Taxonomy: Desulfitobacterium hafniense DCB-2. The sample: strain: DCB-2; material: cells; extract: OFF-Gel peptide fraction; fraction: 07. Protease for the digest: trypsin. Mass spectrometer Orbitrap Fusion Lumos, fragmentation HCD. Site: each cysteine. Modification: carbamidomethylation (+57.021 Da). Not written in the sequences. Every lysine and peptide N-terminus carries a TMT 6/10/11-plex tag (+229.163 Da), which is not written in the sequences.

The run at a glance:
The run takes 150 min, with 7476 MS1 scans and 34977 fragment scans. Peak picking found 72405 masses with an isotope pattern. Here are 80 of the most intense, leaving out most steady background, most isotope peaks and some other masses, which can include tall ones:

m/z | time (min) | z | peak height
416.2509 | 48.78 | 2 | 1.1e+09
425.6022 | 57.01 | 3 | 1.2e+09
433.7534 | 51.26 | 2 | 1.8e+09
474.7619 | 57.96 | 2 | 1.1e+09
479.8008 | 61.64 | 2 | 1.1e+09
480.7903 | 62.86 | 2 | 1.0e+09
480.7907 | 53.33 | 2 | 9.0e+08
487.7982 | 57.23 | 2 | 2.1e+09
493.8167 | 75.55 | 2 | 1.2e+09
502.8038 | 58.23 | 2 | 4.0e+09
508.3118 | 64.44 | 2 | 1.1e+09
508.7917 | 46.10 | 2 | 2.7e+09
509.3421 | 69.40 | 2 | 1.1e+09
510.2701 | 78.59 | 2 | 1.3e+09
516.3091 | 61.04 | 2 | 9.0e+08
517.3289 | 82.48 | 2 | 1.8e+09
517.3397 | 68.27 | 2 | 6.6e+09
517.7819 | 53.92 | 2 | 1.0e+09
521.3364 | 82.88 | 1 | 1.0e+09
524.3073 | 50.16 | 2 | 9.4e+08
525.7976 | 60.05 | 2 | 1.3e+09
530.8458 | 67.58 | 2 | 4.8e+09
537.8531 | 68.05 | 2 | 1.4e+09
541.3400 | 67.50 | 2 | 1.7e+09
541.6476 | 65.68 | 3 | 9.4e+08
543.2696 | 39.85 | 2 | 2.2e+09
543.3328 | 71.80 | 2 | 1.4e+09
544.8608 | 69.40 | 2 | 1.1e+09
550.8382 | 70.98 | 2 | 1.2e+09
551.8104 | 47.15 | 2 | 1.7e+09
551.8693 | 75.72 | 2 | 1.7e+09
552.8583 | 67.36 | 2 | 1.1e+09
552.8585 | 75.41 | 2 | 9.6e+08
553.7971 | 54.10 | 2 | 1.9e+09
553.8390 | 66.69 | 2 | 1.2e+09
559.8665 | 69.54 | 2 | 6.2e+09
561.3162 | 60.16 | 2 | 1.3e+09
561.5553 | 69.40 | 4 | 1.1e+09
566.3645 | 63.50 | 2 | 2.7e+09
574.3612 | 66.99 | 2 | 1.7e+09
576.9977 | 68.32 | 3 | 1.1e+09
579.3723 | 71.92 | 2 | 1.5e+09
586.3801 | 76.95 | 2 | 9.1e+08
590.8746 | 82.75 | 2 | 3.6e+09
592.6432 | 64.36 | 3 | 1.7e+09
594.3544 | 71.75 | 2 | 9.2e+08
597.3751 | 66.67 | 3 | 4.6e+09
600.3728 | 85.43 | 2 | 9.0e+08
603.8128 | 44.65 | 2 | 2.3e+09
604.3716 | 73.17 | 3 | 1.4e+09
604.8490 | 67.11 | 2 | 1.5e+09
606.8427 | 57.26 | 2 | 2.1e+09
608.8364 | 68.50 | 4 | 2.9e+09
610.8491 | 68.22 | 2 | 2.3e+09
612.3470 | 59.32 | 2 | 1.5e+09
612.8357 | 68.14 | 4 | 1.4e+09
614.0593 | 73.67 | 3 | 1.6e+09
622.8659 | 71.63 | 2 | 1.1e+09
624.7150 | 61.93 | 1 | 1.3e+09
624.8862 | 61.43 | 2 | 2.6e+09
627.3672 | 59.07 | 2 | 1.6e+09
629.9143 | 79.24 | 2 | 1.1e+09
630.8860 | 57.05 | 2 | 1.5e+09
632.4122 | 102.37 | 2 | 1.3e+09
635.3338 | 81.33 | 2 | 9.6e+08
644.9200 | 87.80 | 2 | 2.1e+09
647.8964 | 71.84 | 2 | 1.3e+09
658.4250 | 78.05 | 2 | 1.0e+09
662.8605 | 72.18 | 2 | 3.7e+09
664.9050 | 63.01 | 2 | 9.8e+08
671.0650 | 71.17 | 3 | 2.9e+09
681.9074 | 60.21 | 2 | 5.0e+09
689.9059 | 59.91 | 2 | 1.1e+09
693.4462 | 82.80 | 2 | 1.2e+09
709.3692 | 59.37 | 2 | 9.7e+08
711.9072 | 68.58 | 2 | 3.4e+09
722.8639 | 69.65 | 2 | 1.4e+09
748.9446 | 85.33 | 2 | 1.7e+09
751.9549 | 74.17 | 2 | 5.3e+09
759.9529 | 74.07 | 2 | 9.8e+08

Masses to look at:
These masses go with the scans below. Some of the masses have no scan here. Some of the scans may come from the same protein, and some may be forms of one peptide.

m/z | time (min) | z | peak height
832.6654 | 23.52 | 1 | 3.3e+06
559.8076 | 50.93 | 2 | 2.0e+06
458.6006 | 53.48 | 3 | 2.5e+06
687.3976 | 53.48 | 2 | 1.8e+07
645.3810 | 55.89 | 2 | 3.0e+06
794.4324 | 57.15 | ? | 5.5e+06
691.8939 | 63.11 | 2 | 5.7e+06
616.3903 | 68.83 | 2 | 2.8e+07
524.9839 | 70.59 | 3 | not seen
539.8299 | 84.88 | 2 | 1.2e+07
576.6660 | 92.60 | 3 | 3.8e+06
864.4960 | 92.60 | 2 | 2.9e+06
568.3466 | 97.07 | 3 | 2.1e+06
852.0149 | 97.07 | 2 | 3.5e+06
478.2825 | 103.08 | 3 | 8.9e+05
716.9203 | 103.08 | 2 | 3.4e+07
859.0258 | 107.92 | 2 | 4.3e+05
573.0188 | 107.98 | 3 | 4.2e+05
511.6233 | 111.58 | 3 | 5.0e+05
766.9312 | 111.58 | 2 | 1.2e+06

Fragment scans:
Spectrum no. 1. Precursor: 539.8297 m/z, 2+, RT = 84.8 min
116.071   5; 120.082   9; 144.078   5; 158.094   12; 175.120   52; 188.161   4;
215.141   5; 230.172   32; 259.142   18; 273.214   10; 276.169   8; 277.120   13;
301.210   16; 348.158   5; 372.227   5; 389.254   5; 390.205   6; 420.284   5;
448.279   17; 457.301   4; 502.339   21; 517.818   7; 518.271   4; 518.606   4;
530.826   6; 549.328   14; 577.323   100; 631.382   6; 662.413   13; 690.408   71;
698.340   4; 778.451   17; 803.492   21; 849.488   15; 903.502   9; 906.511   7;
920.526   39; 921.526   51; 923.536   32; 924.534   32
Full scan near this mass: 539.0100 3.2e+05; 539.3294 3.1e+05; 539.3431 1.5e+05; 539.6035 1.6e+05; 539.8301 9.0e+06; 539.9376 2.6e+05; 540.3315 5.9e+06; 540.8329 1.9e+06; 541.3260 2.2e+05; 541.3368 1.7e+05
Fragment ions: 175.120 (y1 +R); 276.169 (y2 +T); 389.254 (y3 +I); 502.339 (y4 +I); 631.382 (y5 +E); 778.451 (y6 +F); 301.210 (b1 +A); 448.279 (b2 +F); 577.323 (b3 +E); 690.408 (b4 +I); 803.492 (b5 +I); 158.094 (y1-NH3); 259.142 (y2-NH3); 372.227 (y3-NH3); 273.214 (a1); 420.284 (a2); 549.328 (a3); 662.413 (a4); 530.826 (precursor-H2O++); 215.141 (IT internal); 277.120 (FE internal); 390.205 (FEI internal); 120.082 (Imm-F); 230.172 (whole tag)
Candidates:
#1 AFEIITR - 99%
Source protein: Flagellar motor switch protein FliG (Dhaf_4149, B8FTR5)

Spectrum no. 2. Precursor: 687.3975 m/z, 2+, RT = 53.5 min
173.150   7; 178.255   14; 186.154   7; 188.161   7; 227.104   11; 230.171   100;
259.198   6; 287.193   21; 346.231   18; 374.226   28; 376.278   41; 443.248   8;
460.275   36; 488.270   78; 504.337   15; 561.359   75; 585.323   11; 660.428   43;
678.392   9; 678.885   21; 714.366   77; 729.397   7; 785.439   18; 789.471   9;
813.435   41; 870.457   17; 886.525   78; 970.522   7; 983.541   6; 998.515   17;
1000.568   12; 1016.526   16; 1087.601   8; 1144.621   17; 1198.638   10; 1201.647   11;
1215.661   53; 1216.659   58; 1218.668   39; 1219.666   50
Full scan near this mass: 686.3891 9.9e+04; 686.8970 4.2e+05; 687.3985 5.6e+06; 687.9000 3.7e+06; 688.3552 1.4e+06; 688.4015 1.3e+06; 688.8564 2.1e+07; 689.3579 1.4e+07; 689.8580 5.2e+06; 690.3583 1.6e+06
Fragment ions: 376.278 (y1 +K); 504.337 (y2 +Q); 561.359 (y3 +G); 660.428 (y4 +V); 789.471 (y5 +E); 886.525 (y6 +P); 1000.568 (y7 +N); 1087.601 (y8 +S); 287.193 (b1 +G); 374.226 (b2 +S); 488.270 (b3 +N); 585.323 (b4 +P); 714.366 (b5 +E); 813.435 (b6 +V); 870.457 (b7 +G); 998.515 (b8 +Q); 983.541 (y7-NH3); 259.198 (a1); 346.231 (a2); 460.275 (a3); 785.439 (a6); 970.522 (a8); 678.392 (precursor-H2O++); 678.885 (precursor-NH3++); 227.104 (PE internal); 230.171 (whole tag)
Candidates:
#1 GSNPEVGQK - 99%
Source protein: Flagellar motor switch protein FliG (Dhaf_4149, B8FTR5)

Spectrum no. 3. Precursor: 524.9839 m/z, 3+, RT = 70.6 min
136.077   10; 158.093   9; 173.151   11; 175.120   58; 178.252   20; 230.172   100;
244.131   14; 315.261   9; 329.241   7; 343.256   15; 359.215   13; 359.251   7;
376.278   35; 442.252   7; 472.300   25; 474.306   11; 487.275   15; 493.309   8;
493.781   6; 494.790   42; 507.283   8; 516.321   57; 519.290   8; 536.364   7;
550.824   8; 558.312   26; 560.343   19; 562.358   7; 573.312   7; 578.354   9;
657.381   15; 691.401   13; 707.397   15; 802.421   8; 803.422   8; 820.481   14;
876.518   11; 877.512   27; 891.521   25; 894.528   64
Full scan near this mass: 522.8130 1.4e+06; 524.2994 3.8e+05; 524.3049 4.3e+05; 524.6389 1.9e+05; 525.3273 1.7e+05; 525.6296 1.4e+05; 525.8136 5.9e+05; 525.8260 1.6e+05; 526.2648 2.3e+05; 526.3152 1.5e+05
Fragment ions: 175.120 (y1 +R); 474.306 (y4 +VIS); 493.781 (b7++); 158.093 (y1-NH3); 691.401 (b11-NH3++); 230.172 (whole tag)
Candidates:
#1 RLEETGAIVISR - 90%
Source protein: Flagellar motor switch protein FliG (Dhaf_4149, B8FTR5)

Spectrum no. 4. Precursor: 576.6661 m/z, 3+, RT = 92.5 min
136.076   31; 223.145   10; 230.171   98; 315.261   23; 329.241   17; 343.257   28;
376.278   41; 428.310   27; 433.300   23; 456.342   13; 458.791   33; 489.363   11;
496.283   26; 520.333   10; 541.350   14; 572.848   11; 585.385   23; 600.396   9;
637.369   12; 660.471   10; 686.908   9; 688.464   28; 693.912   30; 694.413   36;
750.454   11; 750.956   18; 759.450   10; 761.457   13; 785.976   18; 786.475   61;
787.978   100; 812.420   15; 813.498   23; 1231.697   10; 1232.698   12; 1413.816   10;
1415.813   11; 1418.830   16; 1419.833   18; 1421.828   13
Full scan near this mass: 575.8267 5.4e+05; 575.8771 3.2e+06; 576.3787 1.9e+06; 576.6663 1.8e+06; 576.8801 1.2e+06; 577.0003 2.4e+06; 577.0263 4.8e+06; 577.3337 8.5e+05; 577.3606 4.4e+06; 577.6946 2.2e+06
Fragment ions: 376.278 (y1 +K); 433.300 (y2 +G); 520.333 (y3 +S); 329.241 (b1 +V); 428.310 (b2 +V); 688.464 (b4 +FI); 660.471 (a4); 136.076 (Imm-Y); 230.171 (whole tag)
Candidates:
#1 VVFIYGENGSGK - 99%
Source protein: ATPase AAA-type core domain-containing protein (Dhaf_4680, B8FXS6)

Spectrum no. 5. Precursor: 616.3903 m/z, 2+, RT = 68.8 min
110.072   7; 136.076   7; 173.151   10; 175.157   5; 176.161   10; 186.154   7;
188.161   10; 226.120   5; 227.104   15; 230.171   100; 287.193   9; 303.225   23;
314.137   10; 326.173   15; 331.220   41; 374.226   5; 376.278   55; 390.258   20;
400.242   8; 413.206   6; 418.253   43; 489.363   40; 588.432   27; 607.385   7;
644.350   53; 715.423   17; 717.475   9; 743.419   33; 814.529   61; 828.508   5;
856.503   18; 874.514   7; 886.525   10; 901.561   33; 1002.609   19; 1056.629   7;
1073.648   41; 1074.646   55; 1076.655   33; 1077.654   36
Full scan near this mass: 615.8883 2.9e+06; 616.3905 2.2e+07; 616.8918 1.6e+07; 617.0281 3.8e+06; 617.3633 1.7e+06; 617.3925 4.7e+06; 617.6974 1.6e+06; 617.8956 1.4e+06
Fragment ions: 376.278 (y1 +K); 489.363 (y2 +L); 588.432 (y3 +V); 717.475 (y4 +E); 814.529 (y5 +P); 901.561 (y6 +S); 331.220 (b1 +T); 418.253 (b2 +S); 644.350 (b4 +PE); 743.419 (b5 +V); 856.503 (b6 +L); 400.242 (b2-H2O); 303.225 (a1); 390.258 (a2); 715.423 (a5); 828.508 (a6); 607.385 (precursor-H2O++); 227.104 (PE internal); 314.137 (SPE internal); 326.173 (PEV internal); 413.206 (SPEV internal); 230.171 (whole tag)
Candidates:
#1 TSPEVLK - 99%
Source protein: Flagellar motor switch protein FliG (Dhaf_4149, B8FTR5)

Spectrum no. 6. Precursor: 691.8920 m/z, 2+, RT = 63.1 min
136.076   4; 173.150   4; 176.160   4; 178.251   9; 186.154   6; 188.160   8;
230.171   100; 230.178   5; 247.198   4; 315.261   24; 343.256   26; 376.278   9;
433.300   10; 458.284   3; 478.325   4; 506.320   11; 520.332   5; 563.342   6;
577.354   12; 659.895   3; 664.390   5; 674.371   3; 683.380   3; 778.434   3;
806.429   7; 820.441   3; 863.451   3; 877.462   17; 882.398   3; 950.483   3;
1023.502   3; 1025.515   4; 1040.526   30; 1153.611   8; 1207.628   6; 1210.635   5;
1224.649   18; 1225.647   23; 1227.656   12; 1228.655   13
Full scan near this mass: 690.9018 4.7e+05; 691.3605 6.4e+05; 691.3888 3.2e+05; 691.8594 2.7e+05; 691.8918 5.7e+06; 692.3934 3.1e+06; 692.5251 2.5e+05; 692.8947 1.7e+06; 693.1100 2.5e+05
Against scan 4, this peptide measures about 345.21 Da lighter. The peaks in common include scan 4's y1, y2 and y3. Shifted by that mass: that scan's b4 to 343.256 (b1 here).
Fragment ions: 376.278 (y1 +K); 433.300 (y2 +G); 520.332 (y3 +S); 577.354 (y4 +G); 820.441 (y6 +EN); 877.462 (y7 +G); 1040.526 (y8 +Y); 343.256 (b1 +I); 506.320 (b2 +Y); 563.342 (b3 +G); 806.429 (b5 +EN); 863.451 (b6 +G); 950.483 (b7 +S); 1023.502 (y8-NH3); 674.371 (b4-H2O); 315.261 (a1); 478.325 (a2); 778.434 (a5); 683.380 (precursor-NH3++); 136.076 (Imm-Y); 230.171 (whole tag)
Candidates:
#1 IYGENGSGK - 99%
Source protein: ATPase AAA-type core domain-containing protein (Dhaf_4680, B8FXS6)

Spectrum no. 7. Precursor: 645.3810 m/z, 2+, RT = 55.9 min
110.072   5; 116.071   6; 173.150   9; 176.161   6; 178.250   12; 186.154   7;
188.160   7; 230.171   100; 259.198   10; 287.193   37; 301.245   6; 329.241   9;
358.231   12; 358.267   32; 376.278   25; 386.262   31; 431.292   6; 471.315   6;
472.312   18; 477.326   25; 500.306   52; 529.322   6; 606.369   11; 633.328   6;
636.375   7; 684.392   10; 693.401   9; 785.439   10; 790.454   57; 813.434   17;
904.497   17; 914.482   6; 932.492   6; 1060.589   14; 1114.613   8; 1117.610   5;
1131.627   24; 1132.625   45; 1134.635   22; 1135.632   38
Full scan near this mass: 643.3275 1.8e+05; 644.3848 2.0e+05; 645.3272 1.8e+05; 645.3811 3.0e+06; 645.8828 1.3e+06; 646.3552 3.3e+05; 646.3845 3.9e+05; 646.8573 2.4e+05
Fragment ions: 376.278 (y1 +K); 477.326 (y2 +T); 606.369 (y3 +E); 693.401 (y4 +S); 790.454 (y5 +P); 904.497 (y6 +N); 287.193 (b1 +G); 386.262 (b2 +V); 500.306 (b3 +N); 684.392 (b5 +PS); 813.434 (b6 +E); 914.482 (b7 +T); 259.198 (a1); 358.267 (a2); 472.312 (a3); 785.439 (a6); 636.375 (precursor-H2O++); 230.171 (whole tag)
Candidates:
#1 GVNPSETK - 99%
Source protein: Putative cell wall binding repeat 2-containing protein (Dhaf_4160, B8FTS6)

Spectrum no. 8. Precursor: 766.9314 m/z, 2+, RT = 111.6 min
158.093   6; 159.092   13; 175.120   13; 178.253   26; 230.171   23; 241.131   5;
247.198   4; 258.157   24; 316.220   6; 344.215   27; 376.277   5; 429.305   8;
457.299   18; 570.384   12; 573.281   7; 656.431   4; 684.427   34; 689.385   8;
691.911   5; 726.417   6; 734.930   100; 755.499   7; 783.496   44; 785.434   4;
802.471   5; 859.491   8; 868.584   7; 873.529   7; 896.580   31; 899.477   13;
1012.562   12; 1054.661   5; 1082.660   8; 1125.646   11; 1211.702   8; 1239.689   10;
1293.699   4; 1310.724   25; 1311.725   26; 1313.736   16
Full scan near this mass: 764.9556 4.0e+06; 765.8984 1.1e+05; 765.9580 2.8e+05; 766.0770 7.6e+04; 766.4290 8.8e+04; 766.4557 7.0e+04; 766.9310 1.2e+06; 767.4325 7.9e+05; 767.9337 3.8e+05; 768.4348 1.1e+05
Fragment ions: 175.120 (y1 +R); 344.215 (b1 +N); 457.299 (b2 +L); 570.384 (b3 +L); 684.427 (b4 +N); 783.496 (b5 +V); 896.580 (b6 +I); 1082.660 (b7 +W); 1211.702 (b8 +E); 158.093 (y1-NH3); 258.157 (y2-CH4SO); 573.281 (y4-CH4SO); 785.434 (y6-CH4SO); 899.477 (y7-CH4SO); 1012.562 (y8-CH4SO); 1125.646 (y9-CH4SO); 316.220 (a1); 429.305 (a2); 656.431 (a4); 755.499 (a5); 868.584 (a6); 1054.661 (a7); 734.930 (precursor-CH4SO++); 159.092 (Imm-W); 230.171 (whole tag)
Candidates:
#1 NLLNVIWEM[Oxidation]R - 99%
Source protein: ATPase AAA-type core domain-containing protein (Dhaf_4680, B8FXS6)

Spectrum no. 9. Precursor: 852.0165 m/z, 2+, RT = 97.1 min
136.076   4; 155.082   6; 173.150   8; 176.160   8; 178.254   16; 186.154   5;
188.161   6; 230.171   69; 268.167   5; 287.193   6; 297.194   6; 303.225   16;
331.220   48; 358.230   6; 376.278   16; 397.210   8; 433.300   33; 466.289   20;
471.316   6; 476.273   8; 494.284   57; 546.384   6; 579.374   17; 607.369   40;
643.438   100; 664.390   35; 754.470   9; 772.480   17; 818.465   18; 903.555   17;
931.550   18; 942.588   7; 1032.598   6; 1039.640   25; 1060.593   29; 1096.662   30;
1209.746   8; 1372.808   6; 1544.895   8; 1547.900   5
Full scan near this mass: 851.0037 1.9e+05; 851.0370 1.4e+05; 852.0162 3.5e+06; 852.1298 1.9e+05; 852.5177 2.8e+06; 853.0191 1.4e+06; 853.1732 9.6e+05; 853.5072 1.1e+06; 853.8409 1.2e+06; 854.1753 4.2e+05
Fragment ions: 376.278 (y1 +K); 433.300 (y2 +G); 546.384 (y3 +L); 643.438 (y4 +P); 772.480 (y5 +E); 942.588 (y7 +GL); 1039.640 (y8 +P); 1096.662 (y9 +G); 1209.746 (y10 +L); 1372.808 (y11 +Y); 331.220 (b1 +T); 494.284 (b2 +Y); 607.369 (b3 +L); 664.390 (b4 +G); 818.465 (b6 +PG); 931.550 (b7 +L); 1060.593 (b8 +E); 754.470 (y5-H2O); 476.273 (b2-H2O); 303.225 (a1); 466.289 (a2); 579.374 (a3); 903.555 (a7); 1032.598 (a8); 155.082 (GP internal); 268.167 (LGP internal); 397.210 (PGLE internal); 136.076 (Imm-Y); 230.171 (whole tag)
Candidates:
#1 TYLGPGLEPLGK - 99%
Source protein: Lipid II isoglutaminyl synthase (glutamine-hydrolyzing) subunit GatD (gatD, B8G284)

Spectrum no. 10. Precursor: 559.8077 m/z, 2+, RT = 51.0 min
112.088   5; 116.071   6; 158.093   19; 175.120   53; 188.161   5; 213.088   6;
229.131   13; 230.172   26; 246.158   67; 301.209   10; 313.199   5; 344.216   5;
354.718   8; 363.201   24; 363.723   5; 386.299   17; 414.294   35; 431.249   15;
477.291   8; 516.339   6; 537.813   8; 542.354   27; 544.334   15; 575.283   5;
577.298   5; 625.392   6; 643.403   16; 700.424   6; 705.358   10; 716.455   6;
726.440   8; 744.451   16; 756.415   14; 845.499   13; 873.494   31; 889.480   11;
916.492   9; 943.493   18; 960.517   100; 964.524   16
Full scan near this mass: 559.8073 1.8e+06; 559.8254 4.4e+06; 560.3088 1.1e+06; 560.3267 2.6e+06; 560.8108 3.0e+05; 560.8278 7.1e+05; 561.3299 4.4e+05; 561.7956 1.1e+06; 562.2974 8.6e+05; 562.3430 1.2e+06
Fragment ions: 175.120 (y1 +R); 363.201 (y3 +ST); 575.283 (y5 +PD); 344.216 (b1 +N); 431.249 (b2 +S); 544.334 (b3 +L); 756.415 (b5 +PD); 158.093 (y1-NH3); 516.339 (a3); 112.088 (Imm-R-NH3); 230.172 (whole tag)
Candidates:
#1 NSLPDSTR - 99%
Source protein: Putative cell wall binding repeat 2-containing protein (Dhaf_4160, B8FTS6)

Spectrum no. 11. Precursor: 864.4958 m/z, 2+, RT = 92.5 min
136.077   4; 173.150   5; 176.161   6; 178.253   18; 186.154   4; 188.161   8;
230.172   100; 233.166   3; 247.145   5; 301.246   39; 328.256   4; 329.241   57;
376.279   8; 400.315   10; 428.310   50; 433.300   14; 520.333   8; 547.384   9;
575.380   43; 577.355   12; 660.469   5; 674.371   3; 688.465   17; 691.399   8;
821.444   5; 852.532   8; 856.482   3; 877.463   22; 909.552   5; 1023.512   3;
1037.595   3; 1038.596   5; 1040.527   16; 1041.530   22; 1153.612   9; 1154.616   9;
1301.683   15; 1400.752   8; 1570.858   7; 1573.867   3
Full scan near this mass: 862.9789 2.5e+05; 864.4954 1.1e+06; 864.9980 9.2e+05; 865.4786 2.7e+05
The same neutral mass as scan 4, in a different charge state and at about the same time. The peaks in common include that scan's b1, b2, b4, y1, y2 and y3.
Fragment ions: 376.279 (y1 +K); 433.300 (y2 +G); 520.333 (y3 +S); 577.355 (y4 +G); 691.399 (y5 +N); 877.463 (y7 +GE); 1040.527 (y8 +Y); 1153.612 (y9 +I); 329.241 (b1 +V); 428.310 (b2 +V); 575.380 (b3 +F); 688.465 (b4 +I); 1037.595 (b7 +YGE); 674.371 (y5-NH3); 301.246 (a1); 400.315 (a2); 547.384 (a3); 660.469 (a4); 247.145 (VF internal); 136.077 (Imm-Y); 230.172 (whole tag); 1154.616 (y9 13C)
Candidates:
#1 VVFIYGENGSGK - 99%
Source protein: ATPase AAA-type core domain-containing protein (Dhaf_4680, B8FXS6)

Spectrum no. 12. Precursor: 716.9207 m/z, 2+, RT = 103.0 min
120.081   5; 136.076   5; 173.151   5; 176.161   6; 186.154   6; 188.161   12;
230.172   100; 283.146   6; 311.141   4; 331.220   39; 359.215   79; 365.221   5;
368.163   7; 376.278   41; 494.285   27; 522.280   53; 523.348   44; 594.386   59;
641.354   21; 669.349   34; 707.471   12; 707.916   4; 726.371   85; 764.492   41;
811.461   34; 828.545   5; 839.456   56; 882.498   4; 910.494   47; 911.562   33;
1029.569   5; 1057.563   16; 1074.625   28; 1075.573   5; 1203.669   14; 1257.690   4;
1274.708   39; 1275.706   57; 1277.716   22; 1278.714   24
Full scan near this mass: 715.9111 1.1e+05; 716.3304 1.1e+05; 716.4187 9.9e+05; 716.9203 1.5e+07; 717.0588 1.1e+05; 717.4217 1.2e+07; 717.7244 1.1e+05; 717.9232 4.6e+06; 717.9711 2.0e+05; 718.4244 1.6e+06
Fragment ions: 376.278 (y1 +K); 523.348 (y2 +F); 594.386 (y3 +A); 707.471 (y4 +I); 764.492 (y5 +G); 911.562 (y6 +F); 1074.625 (y7 +Y); 359.215 (b1 +E); 522.280 (b2 +Y); 669.349 (b3 +F); 726.371 (b4 +G); 839.456 (b5 +I); 910.494 (b6 +A); 1057.563 (b7 +F); 331.220 (a1); 494.285 (a2); 641.354 (a3); 811.461 (a5); 882.498 (a6); 1029.569 (a7); 707.916 (precursor-H2O++); 283.146 (YF-CO internal); 311.141 (YF internal); 368.163 (YFG internal); 120.081 (Imm-F); 136.076 (Imm-Y); 230.172 (whole tag)
Candidates:
#1 EYFGIAFK - 99%
Source protein: Extracellular solute-binding protein family 3 (Dhaf_4752, B8FYZ5)

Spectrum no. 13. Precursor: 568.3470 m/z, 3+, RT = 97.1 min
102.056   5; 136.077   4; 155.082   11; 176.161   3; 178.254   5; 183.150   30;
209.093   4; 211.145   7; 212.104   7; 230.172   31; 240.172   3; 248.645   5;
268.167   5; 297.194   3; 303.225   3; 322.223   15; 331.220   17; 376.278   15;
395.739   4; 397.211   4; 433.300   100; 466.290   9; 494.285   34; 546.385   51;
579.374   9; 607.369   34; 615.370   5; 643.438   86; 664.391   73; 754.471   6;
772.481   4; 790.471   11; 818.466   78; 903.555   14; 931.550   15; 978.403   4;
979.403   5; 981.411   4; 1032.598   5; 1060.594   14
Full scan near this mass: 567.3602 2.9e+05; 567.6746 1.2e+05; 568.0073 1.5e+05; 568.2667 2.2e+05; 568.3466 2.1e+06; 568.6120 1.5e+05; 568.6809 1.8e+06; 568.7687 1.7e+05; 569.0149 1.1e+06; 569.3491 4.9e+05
Same neutral mass as scan 9, at another charge and at about the same time. The peaks in common include that scan's b6, b7, b8, y1, y2, y3, y4 and y5.
Fragment ions: 376.278 (y1 +K); 433.300 (y2 +G); 546.385 (y3 +L); 643.438 (y4 +P); 322.223 (y4++); 772.481 (y5 +E); 331.220 (b1 +T); 494.285 (b2 +Y); 607.369 (b3 +L); 664.391 (b4 +G); 818.466 (b6 +PG); 931.550 (b7 +L); 1060.594 (b8 +E); 754.471 (y5-H2O); 303.225 (a1); 466.290 (a2); 579.374 (a3); 790.471 (a6); 903.555 (a7); 1032.598 (a8); 155.082 (GP internal); 183.150 (PL-CO internal); 211.145 (PL internal); 212.104 (GPG internal); 268.167 (LGP internal); 397.211 (PGLE internal); 102.056 (Imm-E); 136.077 (Imm-Y); 230.172 (whole tag)
Candidates:
#1 TYLGPGLEPLGK - 99%
Source protein: Lipid II isoglutaminyl synthase (glutamine-hydrolyzing) subunit GatD (gatD, B8G284)

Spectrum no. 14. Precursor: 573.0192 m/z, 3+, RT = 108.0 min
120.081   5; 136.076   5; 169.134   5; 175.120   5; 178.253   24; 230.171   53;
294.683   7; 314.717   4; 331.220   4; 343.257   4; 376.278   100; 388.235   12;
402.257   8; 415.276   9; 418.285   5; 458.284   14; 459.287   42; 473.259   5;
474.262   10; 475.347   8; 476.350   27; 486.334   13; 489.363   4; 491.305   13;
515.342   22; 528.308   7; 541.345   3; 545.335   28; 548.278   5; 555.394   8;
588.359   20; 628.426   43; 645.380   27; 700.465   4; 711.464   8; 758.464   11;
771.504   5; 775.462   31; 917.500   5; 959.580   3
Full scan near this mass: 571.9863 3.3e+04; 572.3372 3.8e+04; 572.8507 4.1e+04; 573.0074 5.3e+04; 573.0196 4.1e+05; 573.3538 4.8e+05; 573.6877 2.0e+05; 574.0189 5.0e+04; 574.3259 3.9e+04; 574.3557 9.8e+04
Fragment ions: 376.278 (y1 +K); 491.305 (y2 +D); 588.359 (y3 +P); 294.683 (y3++); 645.380 (y4 +G); 758.464 (y5 +L); 331.220 (b1 +T); 402.257 (b2 +A); 515.342 (b3 +I); 628.426 (b4 +L); 775.462 (b5 +M[Oxidation]); 959.580 (b7 +IA); 711.464 (b5-CH4SO); 230.171 (whole tag)
Candidates:
#1 TAILM[Oxidation]IALGPDK - 99%
Source protein: Flagellar motor switch protein FliG (Dhaf_4149, B8FTR5)

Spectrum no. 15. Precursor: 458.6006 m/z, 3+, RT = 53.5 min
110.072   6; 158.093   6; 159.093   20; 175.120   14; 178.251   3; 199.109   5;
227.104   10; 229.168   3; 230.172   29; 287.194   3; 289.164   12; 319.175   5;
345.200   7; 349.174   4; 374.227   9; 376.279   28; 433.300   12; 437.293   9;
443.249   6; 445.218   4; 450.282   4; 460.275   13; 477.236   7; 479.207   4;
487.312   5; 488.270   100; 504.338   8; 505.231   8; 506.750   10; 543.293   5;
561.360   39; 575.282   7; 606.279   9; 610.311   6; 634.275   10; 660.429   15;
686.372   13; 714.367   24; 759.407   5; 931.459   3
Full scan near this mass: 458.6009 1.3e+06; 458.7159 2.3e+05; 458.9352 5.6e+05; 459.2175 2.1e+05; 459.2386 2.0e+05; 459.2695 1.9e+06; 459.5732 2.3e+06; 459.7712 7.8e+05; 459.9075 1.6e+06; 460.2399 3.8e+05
The same neutral mass as scan 2, at another charge and at about the same time. Recurring here: scan 2's b1, b2, b3, b5, y1, y2, y3 and y4.
Fragment ions: 376.279 (y1 +K); 504.338 (y2 +Q); 561.360 (y3 +G); 660.429 (y4 +V); 287.194 (b1 +G); 374.227 (b2 +S); 488.270 (b3 +N); 714.367 (b5 +PE); 487.312 (y2-NH3); 460.275 (a3); 686.372 (a5); 199.109 (PE-CO internal); 227.104 (PE internal); 230.172 (whole tag)
Candidates:
#1 GSNPEVGQK - 99%
Source protein: Flagellar motor switch protein FliG (Dhaf_4149, B8FTR5)

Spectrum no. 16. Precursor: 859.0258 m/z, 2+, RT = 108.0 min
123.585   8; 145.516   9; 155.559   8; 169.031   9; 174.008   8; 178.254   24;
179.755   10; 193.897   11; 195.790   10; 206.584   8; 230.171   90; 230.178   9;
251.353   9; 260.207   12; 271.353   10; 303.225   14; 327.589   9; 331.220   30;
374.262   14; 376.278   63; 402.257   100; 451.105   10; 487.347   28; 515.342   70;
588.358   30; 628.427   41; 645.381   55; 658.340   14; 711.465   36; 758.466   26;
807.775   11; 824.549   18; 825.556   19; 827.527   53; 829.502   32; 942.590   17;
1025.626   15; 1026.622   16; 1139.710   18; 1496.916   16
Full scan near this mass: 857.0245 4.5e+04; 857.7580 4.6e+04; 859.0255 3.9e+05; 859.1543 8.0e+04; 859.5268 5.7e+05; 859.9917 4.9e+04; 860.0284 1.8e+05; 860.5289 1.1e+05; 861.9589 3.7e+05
The same neutral mass as scan 14, at another charge and at about the same time. Recurring here: that scan's b1, b2, b3, b4, y1, y3, y4 and y5.
Fragment ions: 376.278 (y1 +K); 588.358 (y3 +PD); 645.381 (y4 +G); 758.466 (y5 +L); 829.502 (y6 +A); 942.590 (y7 +I); 331.220 (b1 +T); 402.257 (b2 +A); 515.342 (b3 +I); 628.427 (b4 +L); 1025.626 (y8-CH4SO); 711.465 (b5-CH4SO); 824.549 (b6-CH4SO); 303.225 (a1); 374.262 (a2); 487.347 (a3); 230.171 (whole tag); 825.556 (b6-CH4SO 13C); 1026.622 (y8-CH4SO 13C)
Candidates:
#1 TAILM[Oxidation]IALGPDK - 99%
Source protein: Flagellar motor switch protein FliG (Dhaf_4149, B8FTR5)

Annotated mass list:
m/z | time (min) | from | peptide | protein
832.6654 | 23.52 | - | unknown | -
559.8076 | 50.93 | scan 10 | NSLPDSTR | Putative cell wall binding repeat 2-containing protein (B8FTS6)
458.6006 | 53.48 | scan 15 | GSNPEVGQK | Flagellar motor switch protein FliG (B8FTR5)
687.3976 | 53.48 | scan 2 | GSNPEVGQK | Flagellar motor switch protein FliG (B8FTR5)
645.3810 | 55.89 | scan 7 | GVNPSETK | Putative cell wall binding repeat 2-containing protein (B8FTS6)
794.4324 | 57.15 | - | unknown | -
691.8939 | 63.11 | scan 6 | IYGENGSGK | ATPase AAA-type core domain-containing protein (B8FXS6)
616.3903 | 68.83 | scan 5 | TSPEVLK | Flagellar motor switch protein FliG (B8FTR5)
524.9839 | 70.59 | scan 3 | RLEETGAIVISR | Flagellar motor switch protein FliG (B8FTR5)
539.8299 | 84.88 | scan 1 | AFEIITR | Flagellar motor switch protein FliG (B8FTR5)
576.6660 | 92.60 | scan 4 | VVFIYGENGSGK | ATPase AAA-type core domain-containing protein (B8FXS6)
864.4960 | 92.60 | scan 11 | VVFIYGENGSGK | ATPase AAA-type core domain-containing protein (B8FXS6)
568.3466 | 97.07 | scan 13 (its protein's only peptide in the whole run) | TYLGPGLEPLGK | gatD (rests on one peptide)
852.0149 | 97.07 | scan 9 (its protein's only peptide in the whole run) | TYLGPGLEPLGK | gatD (rests on one peptide)
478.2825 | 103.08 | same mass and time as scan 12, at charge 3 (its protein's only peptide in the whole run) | EYFGIAFK | Extracellular solute-binding protein family 3 (B8FYZ5) (rests on one peptide)
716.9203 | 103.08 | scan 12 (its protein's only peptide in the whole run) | EYFGIAFK | Extracellular solute-binding protein family 3 (B8FYZ5) (rests on one peptide)
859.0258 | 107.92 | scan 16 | TAILM[Oxidation]IALGPDK | Flagellar motor switch protein FliG (B8FTR5)
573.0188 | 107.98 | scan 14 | TAILM[Oxidation]IALGPDK | Flagellar motor switch protein FliG (B8FTR5)
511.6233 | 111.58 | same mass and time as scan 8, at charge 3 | NLLNVIWEM[Oxidation]R | ATPase AAA-type core domain-containing protein (B8FXS6)
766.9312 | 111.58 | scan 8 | NLLNVIWEM[Oxidation]R | ATPase AAA-type core domain-containing protein (B8FXS6)

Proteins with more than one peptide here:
- Scans 1, 2, 3, 5, 14, 15 and 16: 5 peptides of Flagellar motor switch protein FliG (Dhaf_4149, B8FTR5). These scans cover residues 11-22, 91-97, 167-173, 266-274 and 315-326 of its 334 residues.
- Scans 4, 6, 8 and 11: 3 peptides of ATPase AAA-type core domain-containing protein (Dhaf_4680, B8FXS6). These scans cover residues 30-41 and 215-224 of its 458 residues.
- Scans 7 and 10: 2 peptides of Putative cell wall binding repeat 2-containing protein (Dhaf_4160, B8FTS6). These scans cover residues 184-191 and 281-288 of its 326 residues.